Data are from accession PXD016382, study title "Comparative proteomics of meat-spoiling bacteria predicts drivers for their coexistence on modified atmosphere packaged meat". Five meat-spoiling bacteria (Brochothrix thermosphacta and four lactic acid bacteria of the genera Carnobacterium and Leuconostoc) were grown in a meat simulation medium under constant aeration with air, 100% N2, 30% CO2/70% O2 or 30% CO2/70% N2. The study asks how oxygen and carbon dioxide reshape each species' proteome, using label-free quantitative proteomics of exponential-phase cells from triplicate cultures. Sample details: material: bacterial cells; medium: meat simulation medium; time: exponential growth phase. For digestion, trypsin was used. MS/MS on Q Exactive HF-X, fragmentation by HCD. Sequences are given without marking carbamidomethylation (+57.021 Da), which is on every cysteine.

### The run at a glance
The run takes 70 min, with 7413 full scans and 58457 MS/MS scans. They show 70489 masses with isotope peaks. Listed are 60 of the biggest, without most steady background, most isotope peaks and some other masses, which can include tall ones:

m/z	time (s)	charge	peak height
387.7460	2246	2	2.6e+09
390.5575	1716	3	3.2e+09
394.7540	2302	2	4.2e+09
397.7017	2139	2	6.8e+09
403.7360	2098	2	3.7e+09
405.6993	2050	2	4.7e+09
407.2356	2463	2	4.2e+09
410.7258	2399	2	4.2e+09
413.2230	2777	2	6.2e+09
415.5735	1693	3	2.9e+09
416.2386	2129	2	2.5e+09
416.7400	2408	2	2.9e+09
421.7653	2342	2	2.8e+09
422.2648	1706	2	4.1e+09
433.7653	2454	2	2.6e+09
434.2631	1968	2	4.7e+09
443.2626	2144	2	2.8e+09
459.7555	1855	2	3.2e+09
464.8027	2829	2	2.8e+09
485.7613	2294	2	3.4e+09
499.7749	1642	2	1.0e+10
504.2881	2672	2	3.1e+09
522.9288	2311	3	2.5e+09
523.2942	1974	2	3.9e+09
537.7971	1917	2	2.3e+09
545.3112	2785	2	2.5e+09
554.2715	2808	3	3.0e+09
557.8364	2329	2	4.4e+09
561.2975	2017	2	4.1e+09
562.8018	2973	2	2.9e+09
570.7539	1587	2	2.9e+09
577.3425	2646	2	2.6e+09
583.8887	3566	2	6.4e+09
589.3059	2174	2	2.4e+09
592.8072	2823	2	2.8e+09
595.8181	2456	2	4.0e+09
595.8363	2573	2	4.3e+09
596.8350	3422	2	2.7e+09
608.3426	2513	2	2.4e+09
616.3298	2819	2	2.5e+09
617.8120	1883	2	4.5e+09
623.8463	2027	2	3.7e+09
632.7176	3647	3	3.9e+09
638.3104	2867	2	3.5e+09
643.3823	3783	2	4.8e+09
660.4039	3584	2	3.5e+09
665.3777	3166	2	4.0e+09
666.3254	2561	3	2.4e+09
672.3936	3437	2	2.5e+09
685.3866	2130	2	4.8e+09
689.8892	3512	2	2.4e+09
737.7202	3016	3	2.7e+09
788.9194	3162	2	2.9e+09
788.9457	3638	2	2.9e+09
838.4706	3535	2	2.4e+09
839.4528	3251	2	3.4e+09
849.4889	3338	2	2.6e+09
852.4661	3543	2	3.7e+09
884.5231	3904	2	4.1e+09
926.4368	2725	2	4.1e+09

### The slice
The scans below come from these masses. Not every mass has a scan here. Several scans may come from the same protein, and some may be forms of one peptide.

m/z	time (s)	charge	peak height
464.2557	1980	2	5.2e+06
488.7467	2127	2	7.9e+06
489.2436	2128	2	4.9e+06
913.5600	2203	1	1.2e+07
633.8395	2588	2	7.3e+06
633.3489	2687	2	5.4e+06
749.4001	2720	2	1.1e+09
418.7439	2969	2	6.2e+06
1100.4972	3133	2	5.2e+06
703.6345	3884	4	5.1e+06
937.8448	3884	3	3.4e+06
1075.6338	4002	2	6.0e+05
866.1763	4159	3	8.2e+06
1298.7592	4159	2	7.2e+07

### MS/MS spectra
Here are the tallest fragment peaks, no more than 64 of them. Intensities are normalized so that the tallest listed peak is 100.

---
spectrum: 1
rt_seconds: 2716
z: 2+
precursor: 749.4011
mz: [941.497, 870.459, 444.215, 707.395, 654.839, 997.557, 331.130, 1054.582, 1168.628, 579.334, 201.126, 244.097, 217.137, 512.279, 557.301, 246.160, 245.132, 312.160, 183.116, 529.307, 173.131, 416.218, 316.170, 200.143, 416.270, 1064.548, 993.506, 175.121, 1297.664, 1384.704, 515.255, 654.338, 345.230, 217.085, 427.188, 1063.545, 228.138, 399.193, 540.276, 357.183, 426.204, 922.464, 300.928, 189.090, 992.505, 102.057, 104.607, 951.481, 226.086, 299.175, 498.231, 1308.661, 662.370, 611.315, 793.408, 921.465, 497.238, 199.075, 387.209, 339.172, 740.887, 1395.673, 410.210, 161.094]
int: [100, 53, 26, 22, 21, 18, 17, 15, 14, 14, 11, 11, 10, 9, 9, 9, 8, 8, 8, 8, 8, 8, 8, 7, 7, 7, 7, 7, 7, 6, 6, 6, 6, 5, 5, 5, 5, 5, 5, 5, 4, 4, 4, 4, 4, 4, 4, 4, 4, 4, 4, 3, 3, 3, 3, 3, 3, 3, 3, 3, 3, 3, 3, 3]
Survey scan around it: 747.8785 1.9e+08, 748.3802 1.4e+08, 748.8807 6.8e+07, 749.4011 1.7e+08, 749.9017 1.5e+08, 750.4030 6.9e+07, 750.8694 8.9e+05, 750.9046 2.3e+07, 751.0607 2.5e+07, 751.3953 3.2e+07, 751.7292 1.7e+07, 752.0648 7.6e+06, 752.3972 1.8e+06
Labelled peaks: imm. E at 102.06; a2 at 173.13; y1 at 175.12; b2-H2O at 183.12; internal SE-CO at 189.09; internal SE-H2O at 199.08; internal NI-CO at 200.14; b2 at 201.13; internal SE at 217.09; internal EN-H2O at 226.09; internal NI at 228.14; internal EN at 244.10; y2 at 246.16; internal NIA at 299.18; b3-H2O at 312.16; internal SEN at 331.13; internal ENI-H2O at 339.17; y3 at 345.23; internal ENI at 357.18; a4 at 416.22; y4 at 416.27; b4-H2O at 426.20; b4-NH3 at 427.19; b4 at 444.22; a5 at 529.31; b5-NH3 at 540.28; b5 at 557.30; y5 at 579.33; b6-NH3 at 611.32; y6 at 707.40; precursor-NH3^2 at 740.89; y7 at 870.46; y8 at 941.50; y9 at 1054.58; y10 at 1168.63; y11 at 1297.66; y12 at 1384.70
Candidates, best first:
1. ISENIAYQYAVAR (confidence 0.99)
From: Glucose-6-phosphate isomerase (pgi, A0A1D2LA04)

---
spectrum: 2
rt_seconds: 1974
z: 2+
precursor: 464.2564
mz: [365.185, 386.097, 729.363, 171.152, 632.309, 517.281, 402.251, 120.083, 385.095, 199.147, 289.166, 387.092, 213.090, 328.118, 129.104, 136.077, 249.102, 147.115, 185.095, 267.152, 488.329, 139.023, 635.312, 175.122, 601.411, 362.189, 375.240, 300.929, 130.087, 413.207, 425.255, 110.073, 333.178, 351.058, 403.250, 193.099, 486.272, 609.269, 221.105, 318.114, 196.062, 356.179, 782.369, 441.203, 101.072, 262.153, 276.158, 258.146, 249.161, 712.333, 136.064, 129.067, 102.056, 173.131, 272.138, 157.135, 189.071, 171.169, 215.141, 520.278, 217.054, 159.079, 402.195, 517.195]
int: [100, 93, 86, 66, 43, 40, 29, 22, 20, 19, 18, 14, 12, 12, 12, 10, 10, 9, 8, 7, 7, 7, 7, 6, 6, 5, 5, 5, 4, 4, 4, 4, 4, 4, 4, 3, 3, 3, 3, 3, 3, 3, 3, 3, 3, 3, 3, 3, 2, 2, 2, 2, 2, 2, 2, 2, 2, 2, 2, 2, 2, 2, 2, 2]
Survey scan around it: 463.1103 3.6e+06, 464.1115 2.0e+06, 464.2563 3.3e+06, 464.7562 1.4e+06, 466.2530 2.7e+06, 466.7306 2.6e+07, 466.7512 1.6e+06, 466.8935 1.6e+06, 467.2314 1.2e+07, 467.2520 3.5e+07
Labelled peaks: a2 at 171.15; y1 at 175.12; internal PD-CO at 185.10; b2 at 199.15; internal PD at 213.09; y3-NH3 at 272.14; y3 at 289.17; internal PDD at 328.12; y7-H2O^2 at 356.18; y7^2 at 365.19; y4 at 402.25; internal PDDI at 441.20; y5 at 517.28; y6 at 632.31; y7-NH3 at 712.33; y7 at 729.36
Candidates, best first:
1. VVPDDIGGR (confidence 0.99)
From: Glucose-6-phosphate isomerase (pgi, A0A1D2LA04)

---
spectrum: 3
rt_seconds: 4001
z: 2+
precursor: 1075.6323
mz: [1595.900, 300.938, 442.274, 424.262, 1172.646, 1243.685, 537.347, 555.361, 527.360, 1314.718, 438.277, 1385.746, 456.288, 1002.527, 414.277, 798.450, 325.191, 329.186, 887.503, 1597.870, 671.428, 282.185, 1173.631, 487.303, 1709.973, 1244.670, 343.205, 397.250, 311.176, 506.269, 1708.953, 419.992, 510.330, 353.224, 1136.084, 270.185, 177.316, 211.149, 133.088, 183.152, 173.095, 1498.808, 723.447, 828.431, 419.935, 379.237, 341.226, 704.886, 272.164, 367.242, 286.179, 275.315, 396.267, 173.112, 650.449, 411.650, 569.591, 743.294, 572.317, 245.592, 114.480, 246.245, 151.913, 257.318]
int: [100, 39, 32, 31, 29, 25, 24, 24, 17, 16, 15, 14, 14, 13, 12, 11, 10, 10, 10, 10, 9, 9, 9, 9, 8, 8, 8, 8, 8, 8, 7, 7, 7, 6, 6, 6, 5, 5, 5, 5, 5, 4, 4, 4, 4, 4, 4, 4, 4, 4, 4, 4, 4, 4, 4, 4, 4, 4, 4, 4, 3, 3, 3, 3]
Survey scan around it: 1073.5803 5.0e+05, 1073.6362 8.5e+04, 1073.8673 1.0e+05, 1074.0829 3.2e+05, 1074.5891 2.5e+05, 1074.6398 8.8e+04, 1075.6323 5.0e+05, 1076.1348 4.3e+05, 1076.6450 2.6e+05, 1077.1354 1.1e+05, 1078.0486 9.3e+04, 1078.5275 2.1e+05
Labelled peaks: b2 at 173.10; internal LP-CO at 183.15; internal LP at 211.15; internal VGL at 270.19; b3 at 272.16; internal PIA at 282.19; b4-H2O at 311.18; b4 at 329.19; internal PIAA at 353.22; a5 at 414.28; b5-H2O at 424.26; b5 at 442.27; y5 at 487.30; a6 at 527.36; b6-H2O at 537.35; b6 at 555.36; y7 at 671.43; y17^2 at 798.45; y9 at 887.50; y10 at 1002.53; y12 at 1172.65; y13 at 1243.69; y14 at 1314.72; y15 at 1385.75; y16 at 1498.81; y17 at 1595.90; y18 at 1708.95
Candidates, best first:
1. TAVGLLPIAAAGIDTDAILAGAR (confidence 0.99)
From: Glucose-6-phosphate isomerase (pgi, A0A1D2LA04)

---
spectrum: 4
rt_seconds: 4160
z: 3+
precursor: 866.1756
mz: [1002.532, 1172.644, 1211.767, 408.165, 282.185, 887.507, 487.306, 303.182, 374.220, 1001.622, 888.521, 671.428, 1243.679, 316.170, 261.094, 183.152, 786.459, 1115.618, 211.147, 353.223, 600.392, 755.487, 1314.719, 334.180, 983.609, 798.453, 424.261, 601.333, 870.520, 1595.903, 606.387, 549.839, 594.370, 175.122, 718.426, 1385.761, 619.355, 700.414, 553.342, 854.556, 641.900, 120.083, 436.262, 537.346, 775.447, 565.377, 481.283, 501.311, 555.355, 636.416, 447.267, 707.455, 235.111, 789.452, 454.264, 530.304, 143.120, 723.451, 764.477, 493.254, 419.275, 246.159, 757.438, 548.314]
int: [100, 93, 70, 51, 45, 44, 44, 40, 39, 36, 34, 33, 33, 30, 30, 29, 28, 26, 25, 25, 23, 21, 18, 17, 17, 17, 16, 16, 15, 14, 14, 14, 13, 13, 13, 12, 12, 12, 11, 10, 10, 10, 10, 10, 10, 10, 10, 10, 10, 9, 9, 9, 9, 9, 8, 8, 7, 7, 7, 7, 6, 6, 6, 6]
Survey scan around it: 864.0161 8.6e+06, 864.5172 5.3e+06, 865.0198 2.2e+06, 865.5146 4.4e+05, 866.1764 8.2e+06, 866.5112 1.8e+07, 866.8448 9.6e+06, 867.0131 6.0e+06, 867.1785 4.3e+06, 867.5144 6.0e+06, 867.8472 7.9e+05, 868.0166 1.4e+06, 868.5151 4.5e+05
Compared with scan 3, this peptide measures about 446.25 Da heavier. Shared peaks include that scan's y9, y10, y12, y13, y14, y15, y17 and y17^2. Moved by the same mass: scan 3's b2 to 619.36 (b6 here), b3 to 718.43 (b7 here), b4 to 775.45 (b8 here), b6 to 1001.62 (b10 here).
Labelled peaks: imm. F at 120.08; y1 at 175.12; internal LP-CO at 183.15; internal LP at 211.15; b2 at 235.11; y2 at 246.16; internal PIA at 282.19; y3 at 303.18; b3-H2O at 316.17; b3 at 334.18; internal PIAA at 353.22; y4 at 374.22; internal PIAAA at 424.26; b4 at 447.27; internal PIAAAG at 481.28; y5 at 487.31; y10-NH3^2 at 493.25; b5-H2O at 530.30; b5 at 548.31; y6 at 600.39; b6 at 619.36; y7 at 671.43; b7-H2O at 700.41; b7 at 718.43; b8-H2O at 757.44; b8 at 775.45; y8 at 786.46; y17-H2O^2 at 789.45; y17^2 at 798.45; b9-H2O at 870.52; y9 at 887.51; b10-H2O at 983.61; b10 at 1001.62; y10 at 1002.53; y11 at 1115.62; y12 at 1172.64; b12 at 1211.77; y13 at 1243.68; y14 at 1314.72; y15 at 1385.76; y17 at 1595.90
Candidates, best first:
1. FSVLTAVGLLPIAAAGIDTDAILAGAR (confidence 0.99)
From: Glucose-6-phosphate isomerase (pgi, A0A1D2LA04)

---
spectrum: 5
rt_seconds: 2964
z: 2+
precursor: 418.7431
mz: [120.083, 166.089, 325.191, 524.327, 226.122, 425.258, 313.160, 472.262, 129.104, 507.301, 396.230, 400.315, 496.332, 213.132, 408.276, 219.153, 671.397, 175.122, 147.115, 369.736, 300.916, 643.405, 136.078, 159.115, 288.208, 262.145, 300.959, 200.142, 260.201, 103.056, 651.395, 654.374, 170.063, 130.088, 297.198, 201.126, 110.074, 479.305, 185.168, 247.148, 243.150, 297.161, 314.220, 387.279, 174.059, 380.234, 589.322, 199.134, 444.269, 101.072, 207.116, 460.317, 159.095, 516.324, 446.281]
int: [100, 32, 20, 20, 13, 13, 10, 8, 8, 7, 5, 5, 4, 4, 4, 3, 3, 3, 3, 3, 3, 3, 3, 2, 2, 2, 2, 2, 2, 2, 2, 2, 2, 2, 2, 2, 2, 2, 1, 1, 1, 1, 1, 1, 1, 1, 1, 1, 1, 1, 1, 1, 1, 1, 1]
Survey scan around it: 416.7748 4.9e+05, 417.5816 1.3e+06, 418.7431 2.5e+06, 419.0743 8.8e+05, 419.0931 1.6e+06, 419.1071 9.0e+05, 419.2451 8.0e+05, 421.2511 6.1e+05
Labelled peaks: imm. Q at 101.07; imm. F at 120.08; y1 at 166.09; b2 at 200.14; b4^2 at 213.13; internal VF-CO at 219.15; internal PQ at 226.12; internal VF at 247.15; internal APQ at 297.16; b3 at 297.20; y2 at 313.16; internal PQV at 325.19; internal APQV at 396.23; b4 at 425.26; internal PQVF at 472.26; a5 at 496.33; b5-NH3 at 507.30; b5 at 524.33; a6 at 643.41; b6-NH3 at 654.37; b6 at 671.40
Candidates, best first:
1. KAPQVFF (confidence 0.90)
From: Glucose-6-phosphate isomerase (pgi, A0A1D2LA04)

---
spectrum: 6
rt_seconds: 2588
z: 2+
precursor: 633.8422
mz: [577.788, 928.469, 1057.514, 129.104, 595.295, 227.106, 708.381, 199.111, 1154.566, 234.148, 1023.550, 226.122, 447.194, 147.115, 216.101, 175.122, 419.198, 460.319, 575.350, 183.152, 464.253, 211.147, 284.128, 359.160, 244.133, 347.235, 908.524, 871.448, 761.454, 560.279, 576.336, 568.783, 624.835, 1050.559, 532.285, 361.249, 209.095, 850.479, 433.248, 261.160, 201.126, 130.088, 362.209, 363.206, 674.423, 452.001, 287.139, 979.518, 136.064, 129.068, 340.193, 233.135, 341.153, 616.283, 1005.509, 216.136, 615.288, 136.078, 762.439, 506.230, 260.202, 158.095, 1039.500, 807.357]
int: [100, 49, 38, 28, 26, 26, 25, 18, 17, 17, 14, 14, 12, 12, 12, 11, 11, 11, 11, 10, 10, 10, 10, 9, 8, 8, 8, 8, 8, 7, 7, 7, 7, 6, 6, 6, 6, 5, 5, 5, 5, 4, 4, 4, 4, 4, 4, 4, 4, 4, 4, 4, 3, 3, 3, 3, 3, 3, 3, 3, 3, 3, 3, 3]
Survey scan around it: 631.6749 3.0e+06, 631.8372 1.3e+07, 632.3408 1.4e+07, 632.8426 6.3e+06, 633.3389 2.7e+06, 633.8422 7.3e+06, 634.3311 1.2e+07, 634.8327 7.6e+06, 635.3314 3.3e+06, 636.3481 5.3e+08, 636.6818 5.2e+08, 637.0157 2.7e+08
Labelled peaks: y1-H2O at 129.10; y1-NH3 at 130.09; y1 at 147.12; a2 at 216.14; b2-H2O at 226.12; b2-NH3 at 227.11; y2 at 234.15; b2 at 244.13; b3-H2O at 341.15; y3 at 347.24; b3 at 359.16; y4 at 460.32; b4 at 506.23; y5 at 575.35; precursor-H2O^2 at 624.84; y6 at 674.42; y7 at 761.45; b7 at 807.36; y8 at 908.52; y9 at 1023.55
Candidates, best first:
1. DKDFSVN[Deamidated]IISK (confidence 0.99)
From: Glucose-6-phosphate isomerase (pgi, A0A1D2LA04)

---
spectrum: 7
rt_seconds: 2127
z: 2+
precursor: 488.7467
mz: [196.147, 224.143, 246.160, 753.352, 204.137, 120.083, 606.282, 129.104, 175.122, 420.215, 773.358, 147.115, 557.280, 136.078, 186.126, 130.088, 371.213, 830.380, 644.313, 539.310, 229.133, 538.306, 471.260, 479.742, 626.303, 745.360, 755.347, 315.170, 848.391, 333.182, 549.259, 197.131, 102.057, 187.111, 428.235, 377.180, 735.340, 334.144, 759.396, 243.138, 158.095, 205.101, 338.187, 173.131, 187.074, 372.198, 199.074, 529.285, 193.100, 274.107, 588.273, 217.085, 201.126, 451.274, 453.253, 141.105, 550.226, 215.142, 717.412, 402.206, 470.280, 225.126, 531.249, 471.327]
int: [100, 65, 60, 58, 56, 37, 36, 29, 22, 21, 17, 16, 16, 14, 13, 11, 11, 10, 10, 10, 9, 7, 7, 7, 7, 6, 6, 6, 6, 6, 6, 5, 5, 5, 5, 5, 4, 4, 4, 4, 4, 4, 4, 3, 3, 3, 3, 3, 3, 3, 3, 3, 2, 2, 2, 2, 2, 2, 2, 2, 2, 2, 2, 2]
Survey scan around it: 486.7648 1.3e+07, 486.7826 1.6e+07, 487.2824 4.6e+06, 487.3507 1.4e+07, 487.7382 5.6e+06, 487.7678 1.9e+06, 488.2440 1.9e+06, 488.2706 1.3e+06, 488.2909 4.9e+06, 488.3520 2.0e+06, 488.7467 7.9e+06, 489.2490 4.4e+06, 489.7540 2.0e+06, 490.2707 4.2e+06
Labelled peaks: no assignments
Candidates, best first: no confident match

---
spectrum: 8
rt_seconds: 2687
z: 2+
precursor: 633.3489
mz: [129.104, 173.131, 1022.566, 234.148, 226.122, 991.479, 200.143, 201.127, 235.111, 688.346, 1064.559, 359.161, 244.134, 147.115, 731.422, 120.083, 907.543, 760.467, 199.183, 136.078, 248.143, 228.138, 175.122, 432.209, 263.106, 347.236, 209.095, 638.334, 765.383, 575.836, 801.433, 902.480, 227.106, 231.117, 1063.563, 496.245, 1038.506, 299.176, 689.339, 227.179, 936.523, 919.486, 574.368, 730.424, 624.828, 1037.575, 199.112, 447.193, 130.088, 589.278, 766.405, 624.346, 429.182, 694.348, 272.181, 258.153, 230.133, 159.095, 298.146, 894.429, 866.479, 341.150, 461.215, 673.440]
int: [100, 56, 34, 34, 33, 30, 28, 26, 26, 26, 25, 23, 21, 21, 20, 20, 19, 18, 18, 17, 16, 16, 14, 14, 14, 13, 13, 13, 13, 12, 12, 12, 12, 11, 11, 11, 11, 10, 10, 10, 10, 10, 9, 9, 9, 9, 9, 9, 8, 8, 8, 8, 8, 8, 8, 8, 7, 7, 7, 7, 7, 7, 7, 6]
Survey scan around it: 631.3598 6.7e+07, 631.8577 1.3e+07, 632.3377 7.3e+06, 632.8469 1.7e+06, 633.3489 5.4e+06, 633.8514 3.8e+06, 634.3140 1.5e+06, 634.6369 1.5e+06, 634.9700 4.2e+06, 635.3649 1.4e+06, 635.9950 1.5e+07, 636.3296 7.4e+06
Against scan 6, the neutral mass is about 0.99 Da lighter. Shared peaks include scan 6's b2, b3, y1, y2 and y3. Shifted by that mass: scan 6's y5 to 574.37, y6 to 673.44, y7 to 760.47, y8 to 907.54, y9 to 1022.57.
Labelled peaks: imm. F at 120.08; y1-H2O at 129.10; y1-NH3 at 130.09; y1 at 147.12; b2-H2O at 226.12; b2-NH3 at 227.11; y2 at 234.15; b2 at 244.13; b3-H2O at 341.15; y3 at 347.24; b3 at 359.16; y5 at 574.37; y10^2 at 575.84; precursor-H2O^2 at 624.35; y6 at 673.44; y7 at 760.47; y8 at 907.54; y9 at 1022.57
Candidates, best first:
1. DKDFSVNIISK (confidence 0.99)
From: Glucose-6-phosphate isomerase (pgi, A0A1D2LA04)

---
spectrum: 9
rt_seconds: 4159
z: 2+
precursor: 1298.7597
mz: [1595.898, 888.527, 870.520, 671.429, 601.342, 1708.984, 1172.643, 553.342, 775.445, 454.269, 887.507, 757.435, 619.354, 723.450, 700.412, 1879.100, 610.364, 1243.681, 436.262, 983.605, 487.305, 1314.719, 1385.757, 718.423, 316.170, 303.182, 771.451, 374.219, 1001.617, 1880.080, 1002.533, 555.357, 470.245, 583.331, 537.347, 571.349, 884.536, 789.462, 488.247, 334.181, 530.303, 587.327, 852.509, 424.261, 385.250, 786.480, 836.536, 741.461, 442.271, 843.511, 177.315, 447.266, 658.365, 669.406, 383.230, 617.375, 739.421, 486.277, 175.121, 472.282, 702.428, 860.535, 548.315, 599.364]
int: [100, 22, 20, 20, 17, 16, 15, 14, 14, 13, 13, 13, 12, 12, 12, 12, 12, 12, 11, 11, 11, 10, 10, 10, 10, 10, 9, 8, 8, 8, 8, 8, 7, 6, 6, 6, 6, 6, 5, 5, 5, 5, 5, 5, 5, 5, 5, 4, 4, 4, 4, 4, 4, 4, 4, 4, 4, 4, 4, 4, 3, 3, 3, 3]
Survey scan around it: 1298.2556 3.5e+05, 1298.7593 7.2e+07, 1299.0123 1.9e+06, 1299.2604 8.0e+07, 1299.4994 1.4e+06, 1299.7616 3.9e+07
Same neutral mass as scan 4, at another charge and at about the same time. Shared peaks include scan 4's y7, y9, y10, y12, y13, y14, y15 and y17.
Labelled peaks: y1 at 175.12; y3 at 303.18; b3-H2O at 316.17; b3 at 334.18; y4 at 374.22; internal VLTA at 385.25; internal PIAAA at 424.26; b4 at 447.27; y5 at 487.31; b5-H2O at 530.30; b5 at 548.32; b6-H2O at 601.34; b6 at 619.35; y7 at 671.43; b7-H2O at 700.41; b7 at 718.42; b8-H2O at 757.44; b8 at 775.45; a9 at 860.54; b9-H2O at 870.52; y9 at 887.51; b9 at 888.53; b10-H2O at 983.61; b10 at 1001.62; y10 at 1002.53; y12 at 1172.64; y13 at 1243.68; y14 at 1314.72; y15 at 1385.76; y17 at 1595.90; y18 at 1708.98; y20 at 1879.10
Candidates, best first:
1. FSVLTAVGLLPIAAAGIDTDAILAGAR (confidence 0.99)
From: Glucose-6-phosphate isomerase (pgi, A0A1D2LA04)

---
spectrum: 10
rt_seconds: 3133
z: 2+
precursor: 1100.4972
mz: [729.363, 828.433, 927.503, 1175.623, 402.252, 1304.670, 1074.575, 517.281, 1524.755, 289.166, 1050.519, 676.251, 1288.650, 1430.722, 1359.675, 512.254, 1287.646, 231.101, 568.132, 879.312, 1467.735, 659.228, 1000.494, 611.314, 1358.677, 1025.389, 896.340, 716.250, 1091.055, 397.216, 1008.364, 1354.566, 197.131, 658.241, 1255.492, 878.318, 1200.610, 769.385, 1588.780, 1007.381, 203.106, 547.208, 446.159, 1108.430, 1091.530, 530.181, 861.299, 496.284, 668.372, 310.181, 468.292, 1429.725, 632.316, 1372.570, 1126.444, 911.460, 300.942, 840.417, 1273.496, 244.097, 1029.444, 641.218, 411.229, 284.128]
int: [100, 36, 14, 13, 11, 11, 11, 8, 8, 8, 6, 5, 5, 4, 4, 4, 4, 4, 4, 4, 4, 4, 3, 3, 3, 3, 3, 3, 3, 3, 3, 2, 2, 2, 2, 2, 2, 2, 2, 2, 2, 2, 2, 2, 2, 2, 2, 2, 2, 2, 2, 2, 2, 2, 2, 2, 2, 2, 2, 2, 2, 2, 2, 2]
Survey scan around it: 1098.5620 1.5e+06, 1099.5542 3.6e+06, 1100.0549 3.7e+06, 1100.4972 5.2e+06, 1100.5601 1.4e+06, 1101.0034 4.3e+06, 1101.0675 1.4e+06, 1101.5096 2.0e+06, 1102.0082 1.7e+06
Relative to scan 2, this peptide measures about 1272.48 Da heavier. Recurring here: that scan's y3, y4, y5, y6 and y7.
Labelled peaks: a2 at 203.11; b2 at 231.10; internal NE at 244.10; y3 at 289.17; y4 at 402.25; internal ESDN at 446.16; y5 at 517.28; b5-NH3 at 530.18; b5 at 547.21; y6 at 632.32; b6-H2O at 658.24; b6-NH3 at 659.23; b6 at 676.25; b7-NH3 at 716.25; y7 at 729.36; y8 at 828.43; b8-NH3 at 879.31; b8 at 896.34; y9 at 927.50; b9-H2O at 1007.38; b9-NH3 at 1008.36; b9 at 1025.39; y10 at 1074.58; b10-H2O at 1108.43; b10 at 1126.44; y11 at 1175.62; b11-H2O at 1255.49; b11 at 1273.50; y12-NH3 at 1287.65; y12-NH3 M+1 at 1288.65; y12 at 1304.67; b12-H2O at 1354.57; b12 at 1372.57; y13 at 1467.74; y14 at 1524.76
Candidates, best first:
1. TESDNEGYETFVVPDDIGGR (confidence 0.90)
From: Glucose-6-phosphate isomerase (pgi, A0A1D2LA04)
Probable second peptide in the scan: VPEGLDSAAASSITCAGVTTYK (2+), giving b2 at 197.13; y2 at 310.18; y3 at 411.23; b5 at 496.28; b6 at 611.31; y6 at 668.37; b8 at 769.39; b9 at 840.42; b10 at 911.46; y9 at 1000.49; y11 at 1200.61; y13 at 1358.68; y14 at 1429.73

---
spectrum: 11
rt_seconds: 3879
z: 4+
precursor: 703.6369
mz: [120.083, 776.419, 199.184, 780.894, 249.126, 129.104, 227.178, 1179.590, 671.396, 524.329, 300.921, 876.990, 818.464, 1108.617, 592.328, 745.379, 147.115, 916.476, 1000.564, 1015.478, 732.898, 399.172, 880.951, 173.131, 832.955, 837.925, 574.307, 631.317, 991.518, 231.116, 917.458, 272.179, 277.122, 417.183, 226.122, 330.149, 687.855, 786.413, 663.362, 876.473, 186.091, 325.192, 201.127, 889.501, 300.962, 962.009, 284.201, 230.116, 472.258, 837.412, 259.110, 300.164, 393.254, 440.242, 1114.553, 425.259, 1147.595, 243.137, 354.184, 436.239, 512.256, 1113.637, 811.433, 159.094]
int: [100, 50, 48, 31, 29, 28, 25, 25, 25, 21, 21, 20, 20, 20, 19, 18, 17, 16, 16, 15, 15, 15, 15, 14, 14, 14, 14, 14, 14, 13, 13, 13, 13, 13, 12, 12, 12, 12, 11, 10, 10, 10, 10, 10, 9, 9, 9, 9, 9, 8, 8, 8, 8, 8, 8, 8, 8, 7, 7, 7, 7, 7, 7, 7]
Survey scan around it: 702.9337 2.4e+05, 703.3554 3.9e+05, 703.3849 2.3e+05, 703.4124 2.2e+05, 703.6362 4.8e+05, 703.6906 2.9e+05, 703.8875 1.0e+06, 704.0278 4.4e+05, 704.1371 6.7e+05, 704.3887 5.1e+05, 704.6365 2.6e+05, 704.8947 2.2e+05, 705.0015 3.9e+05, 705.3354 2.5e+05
Compared with scan 5, the neutral mass is about 1975.05 Da heavier. Shared peaks include scan 5's b4, b5 and b6.
Labelled peaks: imm. F at 120.08; y1-H2O at 129.10; y1 at 147.12; internal PQV at 325.19; y3 at 393.25; b4 at 425.26; internal PQVF at 472.26; b5 at 524.33; b11^2 at 574.31; b6 at 671.40; y12^2 at 732.90; y13^2 at 776.42; b7 at 818.46; y14^2 at 832.96; y15^2 at 876.47; b8 at 889.50; y17^2 at 962.01; y8 at 1000.56; y9 at 1113.64; b11 at 1147.60
Candidates, best first:
1. KAPQVFFAGNSISSTYLHDLIEFVK (confidence 0.99)
From: Glucose-6-phosphate isomerase (pgi, A0A1D2LA04)

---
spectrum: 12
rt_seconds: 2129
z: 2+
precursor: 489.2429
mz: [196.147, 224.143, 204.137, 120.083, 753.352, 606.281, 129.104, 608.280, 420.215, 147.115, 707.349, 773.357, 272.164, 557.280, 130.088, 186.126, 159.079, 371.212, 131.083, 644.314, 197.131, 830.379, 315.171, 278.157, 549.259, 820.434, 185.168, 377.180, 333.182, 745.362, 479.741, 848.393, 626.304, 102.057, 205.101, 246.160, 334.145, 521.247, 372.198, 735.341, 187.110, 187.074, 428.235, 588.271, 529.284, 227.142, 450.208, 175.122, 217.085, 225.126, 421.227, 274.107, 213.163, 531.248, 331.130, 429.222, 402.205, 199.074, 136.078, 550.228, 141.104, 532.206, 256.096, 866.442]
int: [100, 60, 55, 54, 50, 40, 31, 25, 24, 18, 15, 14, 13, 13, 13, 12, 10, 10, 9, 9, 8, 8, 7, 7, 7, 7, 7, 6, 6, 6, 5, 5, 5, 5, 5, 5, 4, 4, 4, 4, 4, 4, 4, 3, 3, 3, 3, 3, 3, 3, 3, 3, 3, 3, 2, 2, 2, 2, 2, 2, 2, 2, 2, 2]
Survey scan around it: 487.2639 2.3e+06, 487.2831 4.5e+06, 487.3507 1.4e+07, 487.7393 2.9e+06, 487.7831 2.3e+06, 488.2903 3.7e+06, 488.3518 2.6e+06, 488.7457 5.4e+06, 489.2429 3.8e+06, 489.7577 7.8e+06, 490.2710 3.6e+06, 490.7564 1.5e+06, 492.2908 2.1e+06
Labelled peaks: imm. E at 102.06; imm. F at 120.08; y1-H2O at 129.10; y1-NH3 at 130.09; y1 at 147.12; y2-H2O at 186.13; internal GE at 187.07; y2-NH3 at 187.11; a2 at 197.13; internal ES-H2O at 199.07; y2 at 204.14; internal FG at 205.10; internal ES at 217.09; b2 at 225.13; internal GES-H2O at 256.10; internal GES at 274.11; y3-H2O at 315.17; y3 at 333.18; internal FGE at 334.15; b3 at 372.20; y7^2 at 377.18; y4-H2O at 402.21; y4 at 420.22; b4 at 429.22; y5-H2O at 531.25; y5 at 549.26; y6-H2O at 588.27; y6 at 606.28; y7-H2O at 735.34; y7 at 753.35; y8 at 866.44
Candidates, best first:
1. [Gln->pyro-Glu]-QLFGESEGK (confidence 0.90)
From: Glucose-6-phosphate isomerase (pgi, A0A1D2LA04)
Probable second peptide in the scan: SALVSAGDMK (2+), giving b2 at 159.08; b3 at 272.16; y2 at 278.16; y4 at 450.21; y5 at 521.25; y6 at 608.28; y7 at 707.35; y8 at 820.43

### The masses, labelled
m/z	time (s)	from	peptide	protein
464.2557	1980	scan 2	VVPDDIGGR	pgi
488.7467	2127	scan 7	unknown	-
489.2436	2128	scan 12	[Gln->pyro-Glu]-QLFGESEGK	pgi
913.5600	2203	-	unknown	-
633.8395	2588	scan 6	DKDFSVN[Deamidated]IISK	pgi
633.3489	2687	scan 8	DKDFSVNIISK	pgi
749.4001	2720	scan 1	ISENIAYQYAVAR	pgi
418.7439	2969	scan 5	KAPQVFF	pgi
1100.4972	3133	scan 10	TESDNEGYETFVVPDDIGGR	pgi
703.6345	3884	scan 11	KAPQVFFAGNSISSTYLHDLIEFVK	pgi
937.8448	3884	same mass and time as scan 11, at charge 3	KAPQVFFAGNSISSTYLHDLIEFVK	pgi
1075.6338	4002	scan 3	TAVGLLPIAAAGIDTDAILAGAR	pgi
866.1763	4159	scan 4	FSVLTAVGLLPIAAAGIDTDAILAGAR	pgi
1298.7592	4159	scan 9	FSVLTAVGLLPIAAAGIDTDAILAGAR	pgi

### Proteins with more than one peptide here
- Scans 1, 2, 3, 4, 5, 6, 8, 9, 10, 11 and 12: 9 peptides of Glucose-6-phosphate isomerase (pgi, A0A1D2LA04). These scans cover residues 109-144, 188-234, 245-257 and 286-294 of its 450 residues.